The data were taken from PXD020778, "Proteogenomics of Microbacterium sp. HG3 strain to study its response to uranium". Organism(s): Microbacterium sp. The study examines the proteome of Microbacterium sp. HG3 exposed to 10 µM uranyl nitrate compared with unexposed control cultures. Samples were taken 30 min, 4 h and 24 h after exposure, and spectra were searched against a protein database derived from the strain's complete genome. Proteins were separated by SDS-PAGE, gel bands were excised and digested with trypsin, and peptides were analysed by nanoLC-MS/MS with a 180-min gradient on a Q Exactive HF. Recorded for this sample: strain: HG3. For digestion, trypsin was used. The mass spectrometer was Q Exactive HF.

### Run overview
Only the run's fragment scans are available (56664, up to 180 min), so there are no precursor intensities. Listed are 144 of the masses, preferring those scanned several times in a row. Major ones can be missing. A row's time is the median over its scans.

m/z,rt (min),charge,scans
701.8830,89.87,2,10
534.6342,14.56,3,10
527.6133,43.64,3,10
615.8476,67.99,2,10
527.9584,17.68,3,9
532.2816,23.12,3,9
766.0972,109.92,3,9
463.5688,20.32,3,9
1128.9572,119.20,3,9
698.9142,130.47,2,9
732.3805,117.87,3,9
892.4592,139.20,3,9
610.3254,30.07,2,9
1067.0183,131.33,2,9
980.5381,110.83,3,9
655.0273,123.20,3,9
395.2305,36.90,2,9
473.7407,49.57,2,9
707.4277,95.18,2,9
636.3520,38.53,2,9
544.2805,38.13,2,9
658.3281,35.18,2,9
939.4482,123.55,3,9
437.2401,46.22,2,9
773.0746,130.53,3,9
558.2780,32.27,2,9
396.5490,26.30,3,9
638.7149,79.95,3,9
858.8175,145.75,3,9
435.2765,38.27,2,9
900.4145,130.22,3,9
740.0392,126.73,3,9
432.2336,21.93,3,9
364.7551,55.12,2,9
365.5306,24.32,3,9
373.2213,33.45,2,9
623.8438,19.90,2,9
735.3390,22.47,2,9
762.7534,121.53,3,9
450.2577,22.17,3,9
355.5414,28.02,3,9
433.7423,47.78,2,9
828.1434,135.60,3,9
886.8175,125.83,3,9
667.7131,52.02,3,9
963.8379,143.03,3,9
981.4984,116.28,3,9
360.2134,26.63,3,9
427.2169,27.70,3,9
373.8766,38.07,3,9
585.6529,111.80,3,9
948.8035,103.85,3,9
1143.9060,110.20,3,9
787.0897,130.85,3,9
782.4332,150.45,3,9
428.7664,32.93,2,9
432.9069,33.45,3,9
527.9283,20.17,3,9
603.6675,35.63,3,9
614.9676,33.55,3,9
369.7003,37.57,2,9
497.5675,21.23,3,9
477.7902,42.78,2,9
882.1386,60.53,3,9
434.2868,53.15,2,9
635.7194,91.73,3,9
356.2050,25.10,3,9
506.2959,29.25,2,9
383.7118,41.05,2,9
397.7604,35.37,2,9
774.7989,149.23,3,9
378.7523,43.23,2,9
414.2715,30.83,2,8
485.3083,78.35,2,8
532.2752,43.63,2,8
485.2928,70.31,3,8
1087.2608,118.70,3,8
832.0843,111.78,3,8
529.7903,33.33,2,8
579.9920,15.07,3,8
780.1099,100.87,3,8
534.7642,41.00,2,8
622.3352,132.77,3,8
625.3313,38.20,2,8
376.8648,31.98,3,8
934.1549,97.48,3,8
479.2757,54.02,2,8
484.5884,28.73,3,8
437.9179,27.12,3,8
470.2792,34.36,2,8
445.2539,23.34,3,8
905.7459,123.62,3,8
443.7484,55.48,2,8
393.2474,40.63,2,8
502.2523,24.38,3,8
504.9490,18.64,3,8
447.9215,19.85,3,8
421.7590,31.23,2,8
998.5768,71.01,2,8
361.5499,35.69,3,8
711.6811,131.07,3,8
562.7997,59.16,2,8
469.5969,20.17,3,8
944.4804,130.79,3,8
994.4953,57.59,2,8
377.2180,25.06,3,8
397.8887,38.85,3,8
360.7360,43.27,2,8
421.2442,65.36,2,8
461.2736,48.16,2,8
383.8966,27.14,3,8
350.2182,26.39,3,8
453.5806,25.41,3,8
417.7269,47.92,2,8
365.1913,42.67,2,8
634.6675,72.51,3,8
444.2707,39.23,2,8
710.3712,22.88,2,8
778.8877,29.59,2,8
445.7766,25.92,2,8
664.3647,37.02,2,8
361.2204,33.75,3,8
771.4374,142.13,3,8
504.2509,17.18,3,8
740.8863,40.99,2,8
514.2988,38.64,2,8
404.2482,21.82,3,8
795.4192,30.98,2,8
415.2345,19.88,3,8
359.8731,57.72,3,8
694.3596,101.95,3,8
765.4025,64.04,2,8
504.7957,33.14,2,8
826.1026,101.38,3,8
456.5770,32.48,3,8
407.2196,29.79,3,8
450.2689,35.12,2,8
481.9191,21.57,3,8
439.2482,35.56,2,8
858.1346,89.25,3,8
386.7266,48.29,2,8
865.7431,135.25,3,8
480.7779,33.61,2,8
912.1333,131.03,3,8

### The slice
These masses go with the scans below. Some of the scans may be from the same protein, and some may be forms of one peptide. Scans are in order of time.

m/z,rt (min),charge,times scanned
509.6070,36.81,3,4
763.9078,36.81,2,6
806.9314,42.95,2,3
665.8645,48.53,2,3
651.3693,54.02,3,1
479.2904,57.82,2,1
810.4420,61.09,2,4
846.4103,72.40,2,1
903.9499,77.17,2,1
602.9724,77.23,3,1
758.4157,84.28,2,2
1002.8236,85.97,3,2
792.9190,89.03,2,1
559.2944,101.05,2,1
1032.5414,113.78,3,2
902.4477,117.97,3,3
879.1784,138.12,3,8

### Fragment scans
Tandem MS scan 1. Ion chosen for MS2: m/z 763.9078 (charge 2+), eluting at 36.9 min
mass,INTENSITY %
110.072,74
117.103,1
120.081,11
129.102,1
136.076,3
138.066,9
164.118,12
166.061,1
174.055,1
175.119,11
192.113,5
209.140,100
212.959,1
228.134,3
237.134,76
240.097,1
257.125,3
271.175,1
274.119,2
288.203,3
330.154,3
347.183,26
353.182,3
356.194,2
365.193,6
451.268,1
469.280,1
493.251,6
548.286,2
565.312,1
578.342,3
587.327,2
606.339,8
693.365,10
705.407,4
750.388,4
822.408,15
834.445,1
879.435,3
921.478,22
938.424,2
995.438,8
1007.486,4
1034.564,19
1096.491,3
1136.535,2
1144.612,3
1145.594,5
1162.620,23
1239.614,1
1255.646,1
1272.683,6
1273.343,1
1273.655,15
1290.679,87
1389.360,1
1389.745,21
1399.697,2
Proposed peptide: HVQQLVEQNYLR
Probability correct: 99%
Annotation:
* 175.119 = y1
* 288.203 = y2
* 451.268 = y3
* 565.312 = y4
* 693.365 = y5
* 822.408 = y6
* 921.478 = y7
* 1034.564 = y8
* 1162.620 = y9
* 1290.679 = y10
* 1389.745 = y11
* 237.134 = b2
* 365.193 = b3
* 493.251 = b4
* 606.339 = b5
* 705.407 = b6
* 834.445 = b7
* 1239.614 = b10
* 271.175 = y2-NH3
* 548.286 = y4-NH3
* 1144.612 = y9-H2O
* 1145.594 = y9-NH3
* 1273.655 = y10-NH3
* 347.183 = b3-H2O
* 209.140 = a2
* 578.342 = a5
* 228.134 = int. VQ
* 257.125 = int. QQ
* 356.194 = int. VQQ
* 469.280 = int. VQQL
* 110.072 = imm H
* 136.076 = imm Y

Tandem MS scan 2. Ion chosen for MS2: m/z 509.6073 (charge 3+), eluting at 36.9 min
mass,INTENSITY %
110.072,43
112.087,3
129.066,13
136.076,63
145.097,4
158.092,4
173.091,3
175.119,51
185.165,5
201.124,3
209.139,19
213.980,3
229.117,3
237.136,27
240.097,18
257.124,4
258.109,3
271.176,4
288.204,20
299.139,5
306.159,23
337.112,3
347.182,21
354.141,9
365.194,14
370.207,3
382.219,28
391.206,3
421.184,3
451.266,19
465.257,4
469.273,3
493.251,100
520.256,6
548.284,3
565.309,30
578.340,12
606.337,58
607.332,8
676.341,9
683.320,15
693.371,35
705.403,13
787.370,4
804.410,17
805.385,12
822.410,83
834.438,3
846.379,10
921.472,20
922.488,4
The same neutral mass as scan 1, at another charge and at about the same time. Recurring here: that scan's b7, y1, y2, y3, y4, y5, y6 and y7.
Proposed peptide: HVQQLVEQNYLR
Probability correct: 99%
Annotation:
* 175.119 = y1
* 288.204 = y2
* 451.266 = y3
* 565.309 = y4
* 693.371 = y5
* 347.182 = y5++
* 822.410 = y6
* 921.472 = y7
* 237.136 = b2
* 365.194 = b3
* 493.251 = b4
* 606.337 = b5
* 705.403 = b6
* 834.438 = b7
* 158.092 = y1-NH3
* 271.176 = y2-NH3
* 548.284 = y4-NH3
* 676.341 = y5-NH3
* 804.410 = y6-H2O
* 805.385 = y6-NH3
* 209.139 = a2
* 465.257 = a4
* 578.340 = a5
* 201.124 = int. VE-CO
* 229.117 = int. VE
* 240.097 = int. EQ-H2O
* 257.124 = int. QQ
* 258.109 = int. EQ
* 370.207 = int. QQL
* 110.072 = imm H
* 112.087 = imm R-NH3
* 136.076 = imm Y

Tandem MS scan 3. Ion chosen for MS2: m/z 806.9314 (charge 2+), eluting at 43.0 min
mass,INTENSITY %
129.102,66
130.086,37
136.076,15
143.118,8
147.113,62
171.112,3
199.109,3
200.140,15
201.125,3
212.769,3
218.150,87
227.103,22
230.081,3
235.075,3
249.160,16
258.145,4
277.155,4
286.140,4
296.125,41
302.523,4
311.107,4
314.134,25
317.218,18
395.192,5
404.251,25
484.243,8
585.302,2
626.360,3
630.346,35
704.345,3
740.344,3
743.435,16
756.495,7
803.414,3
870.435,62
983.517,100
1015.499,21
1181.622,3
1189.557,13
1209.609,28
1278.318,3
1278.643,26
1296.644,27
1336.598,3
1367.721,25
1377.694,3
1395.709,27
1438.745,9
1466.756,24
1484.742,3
Proposed peptide: VADALREDIPESVAK
Probability correct: 99%
Annotation:
* 147.113 = y1
* 218.150 = y2
* 317.218 = y3
* 404.251 = y4
* 630.346 = y6
* 743.435 = y7
* 171.112 = b2
* 286.140 = b3
* 626.360 = b6
* 870.435 = b8
* 983.517 = b9
* 1209.609 = b11
* 1296.644 = b12
* 1395.709 = b13
* 1466.756 = b14
* 129.102 = y1-H2O
* 130.086 = y1-NH3
* 200.140 = y2-H2O
* 201.125 = y2-NH3
* 1278.643 = b12-H2O
* 1377.694 = b13-H2O
* 143.118 = a2
* 258.145 = a3
* 1181.622 = a11
* 1367.721 = a13
* 1438.745 = a14
* 199.109 = int. PE-CO
* 227.103 = int. PE
* 296.125 = int. PES-H2O
* 314.134 = int. PES
* 484.243 = int. PESVA

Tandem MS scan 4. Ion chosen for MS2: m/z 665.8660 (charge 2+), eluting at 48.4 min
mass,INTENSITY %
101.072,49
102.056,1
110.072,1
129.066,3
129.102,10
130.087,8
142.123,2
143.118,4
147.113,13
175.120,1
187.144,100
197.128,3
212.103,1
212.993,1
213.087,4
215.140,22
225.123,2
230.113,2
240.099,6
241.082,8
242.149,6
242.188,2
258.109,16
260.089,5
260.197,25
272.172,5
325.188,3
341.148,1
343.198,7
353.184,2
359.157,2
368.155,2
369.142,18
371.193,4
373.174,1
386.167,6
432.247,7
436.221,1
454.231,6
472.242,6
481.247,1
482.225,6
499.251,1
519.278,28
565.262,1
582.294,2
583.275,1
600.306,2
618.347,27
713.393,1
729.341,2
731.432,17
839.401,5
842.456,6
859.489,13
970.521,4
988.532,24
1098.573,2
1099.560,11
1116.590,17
Proposed peptide: TLQEQIVSGDIK
Probability correct: 99%
Annotation:
* 147.113 = y1
* 260.197 = y2
* 432.247 = y4
* 519.278 = y5
* 618.347 = y6
* 731.432 = y7
* 859.489 = y8
* 988.532 = y9
* 1116.590 = y10
* 215.140 = b2
* 343.198 = b3
* 472.242 = b4
* 600.306 = b5
* 129.102 = y1-H2O
* 130.087 = y1-NH3
* 242.188 = y2-H2O
* 842.456 = y8-NH3
* 970.521 = y9-H2O
* 1098.573 = y10-H2O
* 1099.560 = y10-NH3
* 197.128 = b2-H2O
* 325.188 = b3-H2O
* 454.231 = b4-H2O
* 582.294 = b5-H2O
* 583.275 = b5-NH3
* 187.144 = a2
* 230.113 = int. QE-CO
* 240.099 = int. QE-H2O
* 242.149 = int. LQ
* 258.109 = int. QE
* 260.089 = int. SGD
* 353.184 = int. LQE-H2O
* 359.157 = int. VSGD
* 368.155 = int. QEQ-H2O
* 371.193 = int. LQE
* 373.174 = int. SGDI
* 386.167 = int. QEQ
* 499.251 = int. LQEQ
* 101.072 = imm Q
* 102.056 = imm E

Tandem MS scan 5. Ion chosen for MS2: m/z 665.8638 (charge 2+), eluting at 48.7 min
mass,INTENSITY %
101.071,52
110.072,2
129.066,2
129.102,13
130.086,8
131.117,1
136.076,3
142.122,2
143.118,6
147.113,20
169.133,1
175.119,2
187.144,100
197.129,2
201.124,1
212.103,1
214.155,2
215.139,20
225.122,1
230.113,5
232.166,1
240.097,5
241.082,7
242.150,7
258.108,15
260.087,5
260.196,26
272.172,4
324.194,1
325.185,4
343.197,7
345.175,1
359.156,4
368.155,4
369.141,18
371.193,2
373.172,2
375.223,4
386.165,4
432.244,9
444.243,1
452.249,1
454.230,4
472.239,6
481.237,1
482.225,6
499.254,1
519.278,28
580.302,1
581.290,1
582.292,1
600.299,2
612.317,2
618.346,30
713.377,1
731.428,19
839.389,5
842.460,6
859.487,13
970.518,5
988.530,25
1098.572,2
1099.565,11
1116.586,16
The same precursor as scan 4 and at about the same time. Recurring here: that scan's y2, y4, y5, y6, y7, y8, y9 and y10.
Proposed peptide: TLQEQIVSGDIK
Probability correct: 99%
Annotation:
* 147.113 = y1
* 260.196 = y2
* 375.223 = y3
* 432.244 = y4
* 519.278 = y5
* 618.346 = y6
* 731.428 = y7
* 859.487 = y8
* 988.530 = y9
* 1116.586 = y10
* 215.139 = b2
* 343.197 = b3
* 472.239 = b4
* 600.299 = b5
* 713.377 = b6
* 129.102 = y1-H2O
* 130.086 = y1-NH3
* 842.460 = y8-NH3
* 970.518 = y9-H2O
* 1098.572 = y10-H2O
* 1099.565 = y10-NH3
* 197.129 = b2-H2O
* 325.185 = b3-H2O
* 454.230 = b4-H2O
* 582.292 = b5-H2O
* 187.144 = a2
* 444.243 = a4
* 214.155 = int. LQ-CO
* 230.113 = int. QE-CO
* 240.097 = int. QE-H2O
* 242.150 = int. LQ
* 258.108 = int. QE
* 260.087 = int. SGD
* 359.156 = int. VSGD
* 368.155 = int. QEQ-H2O
* 371.193 = int. LQE
* 373.172 = int. SGDI
* 386.165 = int. QEQ
* 499.254 = int. LQEQ
* 101.071 = imm Q

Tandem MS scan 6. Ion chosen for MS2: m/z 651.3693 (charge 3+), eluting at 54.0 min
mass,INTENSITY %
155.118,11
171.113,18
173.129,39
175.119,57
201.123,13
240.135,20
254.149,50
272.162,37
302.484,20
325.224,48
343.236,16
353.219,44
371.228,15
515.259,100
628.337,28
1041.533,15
Proposed peptide: LGTVLGVTGINNGKLPQDR
Probability correct: 90%
Annotation:
* 175.119 = y1
* 515.259 = y4
* 628.337 = y5
* 1041.533 = y9
* 171.113 = b2
* 272.162 = b3
* 371.228 = b4
* 254.149 = b3-H2O
* 353.219 = b4-H2O
* 343.236 = a4
* 173.129 = int. TV-CO
* 201.123 = int. TV

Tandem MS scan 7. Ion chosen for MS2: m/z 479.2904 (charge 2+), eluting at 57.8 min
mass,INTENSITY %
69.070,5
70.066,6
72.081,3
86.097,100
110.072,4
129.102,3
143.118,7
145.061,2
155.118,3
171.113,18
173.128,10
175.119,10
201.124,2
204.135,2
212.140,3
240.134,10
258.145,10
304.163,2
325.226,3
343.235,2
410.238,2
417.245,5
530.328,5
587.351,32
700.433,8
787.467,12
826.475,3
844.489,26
Proposed peptide: IGSLGLLER
Probability correct: 99%
From: Hydantoinase/oxoprolinase family protein (F6W70_11220, A0AAD3X1Y2, Microbacterium maritypicum)
Annotation:
* 175.119 = y1
* 304.163 = y2
* 417.245 = y3
* 530.328 = y4
* 587.351 = y5
* 700.433 = y6
* 787.467 = y7
* 844.489 = y8
* 171.113 = b2
* 258.145 = b3
* 826.475 = y8-H2O
* 240.134 = b3-H2O
* 410.238 = b5-H2O
* 143.118 = a2
* 145.061 = int. GS
* 173.128 = int. SL-CO
* 201.124 = int. SL
* 86.097 = imm L/I

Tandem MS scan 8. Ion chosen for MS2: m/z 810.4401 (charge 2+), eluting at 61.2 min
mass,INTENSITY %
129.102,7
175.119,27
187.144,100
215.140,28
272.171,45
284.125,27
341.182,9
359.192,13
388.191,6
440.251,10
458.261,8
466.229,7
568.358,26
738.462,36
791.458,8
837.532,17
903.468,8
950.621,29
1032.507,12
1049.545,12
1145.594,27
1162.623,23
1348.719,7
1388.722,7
Proposed peptide: TIGSVLEETVYRPR
Probability correct: 99%
Annotation:
* 175.119 = y1
* 272.171 = y2
* 791.458 = y6
* 1049.545 = y8
* 1162.623 = y9
* 215.140 = b2
* 359.192 = b4
* 458.261 = b5
* 1348.719 = b12
* 903.468 = y7-NH3
* 1032.507 = y8-NH3
* 1145.594 = y9-NH3
* 1388.722 = y12-NH3
* 341.182 = b4-H2O
* 440.251 = b5-H2O
* 187.144 = a2

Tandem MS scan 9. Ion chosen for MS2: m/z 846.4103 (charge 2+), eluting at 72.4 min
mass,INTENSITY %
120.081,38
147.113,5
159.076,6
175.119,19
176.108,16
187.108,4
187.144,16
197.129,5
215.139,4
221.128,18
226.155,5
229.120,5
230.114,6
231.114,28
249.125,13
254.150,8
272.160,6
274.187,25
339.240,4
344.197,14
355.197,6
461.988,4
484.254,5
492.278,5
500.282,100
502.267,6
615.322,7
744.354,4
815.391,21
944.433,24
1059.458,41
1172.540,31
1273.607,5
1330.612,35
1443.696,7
Proposed peptide: FTLGTLDEAEDPEVR
Probability correct: 99%
From: DUF2156 domain-containing protein (PWF71_13900, A0AAJ5V922, Microbacterium maritypicum)
Annotation:
* 175.119 = y1
* 274.187 = y2
* 500.282 = y4
* 744.354 = y6
* 815.391 = y7
* 944.433 = y8
* 1059.458 = y9
* 1172.540 = y10
* 1330.612 = y12
* 1443.696 = y13
* 249.125 = b2
* 231.114 = b2-H2O
* 344.197 = b3-H2O
* 502.267 = b5-H2O
* 221.128 = a2
* 159.076 = int. GT
* 187.144 = int. TL-CO
* 197.129 = int. TL-H2O
* 215.139 = int. TL
* 229.120 = int. LD
* 254.150 = int. TLG-H2O
* 272.160 = int. TLG
* 120.081 = imm F

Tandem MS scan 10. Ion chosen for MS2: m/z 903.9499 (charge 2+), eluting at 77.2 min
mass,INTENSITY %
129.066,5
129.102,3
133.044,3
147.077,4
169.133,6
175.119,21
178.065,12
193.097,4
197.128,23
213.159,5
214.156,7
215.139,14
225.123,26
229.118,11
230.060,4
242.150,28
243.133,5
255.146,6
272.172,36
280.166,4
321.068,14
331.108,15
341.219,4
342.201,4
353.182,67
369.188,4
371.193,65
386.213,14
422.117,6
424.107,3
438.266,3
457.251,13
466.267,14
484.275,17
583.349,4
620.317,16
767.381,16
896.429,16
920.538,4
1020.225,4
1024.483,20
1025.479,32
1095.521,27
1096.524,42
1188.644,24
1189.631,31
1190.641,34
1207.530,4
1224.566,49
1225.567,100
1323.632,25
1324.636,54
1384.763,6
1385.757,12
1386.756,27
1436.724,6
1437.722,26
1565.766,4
Proposed peptide: ELQLVEAQEFYANPR
Probability correct: 90%
Annotation:
* 175.119 = y1
* 272.172 = y2
* 386.213 = y3
* 457.251 = y4
* 620.317 = y5
* 767.381 = y6
* 896.429 = y7
* 1024.483 = y8
* 1095.521 = y9
* 1224.566 = y10
* 1323.632 = y11
* 1436.724 = y12
* 243.133 = b2
* 371.193 = b3
* 484.275 = b4
* 583.349 = b5
* 255.146 = y2-NH3
* 369.188 = y3-NH3
* 1207.530 = y10-NH3
* 225.123 = b2-H2O
* 353.182 = b3-H2O
* 466.267 = b4-H2O
* 215.139 = a2
* 213.159 = int. LV
* 214.156 = int. LQ-CO
* 229.118 = int. VE
* 242.150 = int. LQ
* 341.219 = int. QLV
* 342.201 = int. LVE

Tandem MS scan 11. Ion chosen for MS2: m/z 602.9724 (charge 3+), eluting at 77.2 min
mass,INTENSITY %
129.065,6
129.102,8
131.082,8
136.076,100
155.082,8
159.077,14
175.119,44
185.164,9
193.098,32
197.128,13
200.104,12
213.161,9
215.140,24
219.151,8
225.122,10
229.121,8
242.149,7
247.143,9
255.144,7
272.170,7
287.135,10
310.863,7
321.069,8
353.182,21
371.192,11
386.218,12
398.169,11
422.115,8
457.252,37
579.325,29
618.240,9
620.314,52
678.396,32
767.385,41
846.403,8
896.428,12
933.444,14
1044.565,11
Same neutral mass as scan 10, at another charge and at about the same time. Shared peaks include that scan's b3, y1, y2, y3, y4, y5, y6 and y7.
Proposed peptide: ELQLVEAQEFYANPR
Probability correct: 99%
Annotation:
* 175.119 = y1
* 272.170 = y2
* 386.218 = y3
* 457.252 = y4
* 620.314 = y5
* 767.385 = y6
* 896.428 = y7
* 371.192 = b3
* 255.144 = y2-NH3
* 225.122 = b2-H2O
* 353.182 = b3-H2O
* 215.140 = a2
* 185.164 = int. LV-CO
* 200.104 = int. AQ
* 213.161 = int. LV
* 229.121 = int. VE
* 242.149 = int. LQ
* 136.076 = imm Y

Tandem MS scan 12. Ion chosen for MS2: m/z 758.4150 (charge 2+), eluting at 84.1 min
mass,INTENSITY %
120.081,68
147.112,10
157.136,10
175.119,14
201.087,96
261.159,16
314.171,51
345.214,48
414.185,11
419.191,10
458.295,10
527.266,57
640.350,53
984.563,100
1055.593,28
Proposed peptide: AELFAPGMQIIPTK
Probability correct: 99%
From: Cytochrome c oxidase subunit 1 (ctaD1, A0A4Y4B317, Microbacterium maritypicum)
Annotation:
* 147.112 = y1
* 345.214 = y3
* 458.295 = y4
* 984.563 = y9
* 1055.593 = y10
* 201.087 = b2
* 314.171 = b3
* 261.159 = int. LF
* 527.266 = int. PGMQI
* 640.350 = int. PGMQII
* 120.081 = imm F

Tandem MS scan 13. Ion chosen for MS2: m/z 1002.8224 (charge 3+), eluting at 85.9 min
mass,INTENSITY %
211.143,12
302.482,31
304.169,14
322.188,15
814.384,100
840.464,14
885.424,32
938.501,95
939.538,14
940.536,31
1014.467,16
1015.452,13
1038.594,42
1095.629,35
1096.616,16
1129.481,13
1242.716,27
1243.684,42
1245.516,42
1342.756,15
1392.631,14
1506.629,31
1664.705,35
Proposed peptide: no peptide assigned

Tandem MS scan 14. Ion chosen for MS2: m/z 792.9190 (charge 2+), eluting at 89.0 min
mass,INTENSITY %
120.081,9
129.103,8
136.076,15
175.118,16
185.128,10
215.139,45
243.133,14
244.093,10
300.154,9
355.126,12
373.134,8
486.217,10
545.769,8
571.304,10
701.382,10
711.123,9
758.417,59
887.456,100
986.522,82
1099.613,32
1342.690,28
Proposed peptide: LEGDALVEGVQDALR
Probability correct: 99%
Annotation:
* 175.118 = y1
* 758.417 = y7
* 887.456 = y8
* 986.522 = y9
* 1099.613 = y10
* 1342.690 = y13
* 243.133 = b2
* 300.154 = b3
* 486.217 = b5
* 215.139 = a2
* 185.128 = int. AL
* 244.093 = int. QD
* 373.134 = int. EGDA

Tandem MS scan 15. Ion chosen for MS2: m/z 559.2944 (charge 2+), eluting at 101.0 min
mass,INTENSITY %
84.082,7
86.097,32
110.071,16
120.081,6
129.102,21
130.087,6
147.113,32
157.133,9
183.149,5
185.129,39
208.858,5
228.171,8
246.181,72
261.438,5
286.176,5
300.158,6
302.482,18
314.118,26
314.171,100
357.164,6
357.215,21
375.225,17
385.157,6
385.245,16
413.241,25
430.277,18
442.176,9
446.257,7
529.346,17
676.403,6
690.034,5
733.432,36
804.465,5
Proposed peptide: (-17.03)-QMAAGFVAALR
Probability correct: 99%
From: Hydantoinase/oxoprolinase family protein (F6W70_11220, A0AAD3X1Y2, Microbacterium maritypicum)
Annotation:
* 430.277 = y4
* 529.346 = y5
* 676.403 = y6
* 733.432 = y7
* 804.465 = y8
* 314.118 = b3
* 385.157 = b4
* 442.176 = b5
* 86.097 = imm L/I
* 120.081 = imm F

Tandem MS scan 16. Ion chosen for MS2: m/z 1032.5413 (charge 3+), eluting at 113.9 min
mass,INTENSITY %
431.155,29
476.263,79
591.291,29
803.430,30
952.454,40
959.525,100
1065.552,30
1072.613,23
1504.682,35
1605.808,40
Proposed peptide: GAAHLSGATDALVVDIGGTTTDIGVLVDGFPR
Probability correct: 90%
From: Hydantoinase/oxoprolinase family protein (F6W70_11220, A0AAD3X1Y2, Microbacterium maritypicum)
Annotation:
* 476.263 = y4
* 591.291 = y5
* 803.430 = y7
* 959.525 = y9
* 1072.613 = y10
* 952.454 = b11
* 1065.552 = b12
* 1605.808 = b18

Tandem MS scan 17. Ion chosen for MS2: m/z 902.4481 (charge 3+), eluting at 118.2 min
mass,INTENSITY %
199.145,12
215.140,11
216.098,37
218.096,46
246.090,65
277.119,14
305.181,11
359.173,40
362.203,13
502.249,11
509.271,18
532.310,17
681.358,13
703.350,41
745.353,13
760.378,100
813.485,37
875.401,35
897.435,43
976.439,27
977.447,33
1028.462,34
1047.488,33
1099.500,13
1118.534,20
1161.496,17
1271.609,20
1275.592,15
Proposed peptide: unidentified
A peptide near this m/z would explain some peaks: NMITGAAQMDGAILVVAATDGPMAQTR [z=3] - b2 246.090, b3 359.173, y7 760.378, y8 875.401, y10 1047.488, b12 1161.496

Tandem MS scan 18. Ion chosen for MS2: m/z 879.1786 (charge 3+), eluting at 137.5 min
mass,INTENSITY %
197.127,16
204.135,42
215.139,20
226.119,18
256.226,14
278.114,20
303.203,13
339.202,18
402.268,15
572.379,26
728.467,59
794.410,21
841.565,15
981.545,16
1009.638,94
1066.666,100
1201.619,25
Proposed peptide: no confident match

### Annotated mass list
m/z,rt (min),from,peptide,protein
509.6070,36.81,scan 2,HVQQLVEQNYLR,-
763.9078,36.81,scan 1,HVQQLVEQNYLR,-
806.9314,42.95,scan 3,VADALREDIPESVAK,-
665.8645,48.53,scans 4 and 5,TLQEQIVSGDIK,-
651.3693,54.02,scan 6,LGTVLGVTGINNGKLPQDR,-
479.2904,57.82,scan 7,IGSLGLLER,Hydantoinase/oxoprolinase family protein (A0AAD3X1Y2)
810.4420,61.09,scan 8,TIGSVLEETVYRPR,-
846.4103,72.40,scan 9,FTLGTLDEAEDPEVR,DUF2156 domain-containing protein (A0AAJ5V922)
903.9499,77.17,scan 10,ELQLVEAQEFYANPR,-
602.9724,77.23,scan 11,ELQLVEAQEFYANPR,-
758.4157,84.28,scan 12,AELFAPGMQIIPTK,ctaD1
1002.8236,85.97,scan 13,no label,-
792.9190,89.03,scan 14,LEGDALVEGVQDALR,-
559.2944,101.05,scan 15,(-17.03)-QMAAGFVAALR,Hydantoinase/oxoprolinase family protein (A0AAD3X1Y2)
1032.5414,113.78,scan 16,GAAHLSGATDALVVDIGGTTTDIGVLVDGFPR,Hydantoinase/oxoprolinase family protein (A0AAD3X1Y2)
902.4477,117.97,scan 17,no label,-
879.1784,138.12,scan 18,no label,-

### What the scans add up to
- Scans 7, 15 and 16: 3 peptides of Hydantoinase/oxoprolinase family protein (F6W70_11220, A0AAD3X1Y2, Microbacterium maritypicum). These scans cover residues 186-194, 210-220 and 261-292 of its 516 residues.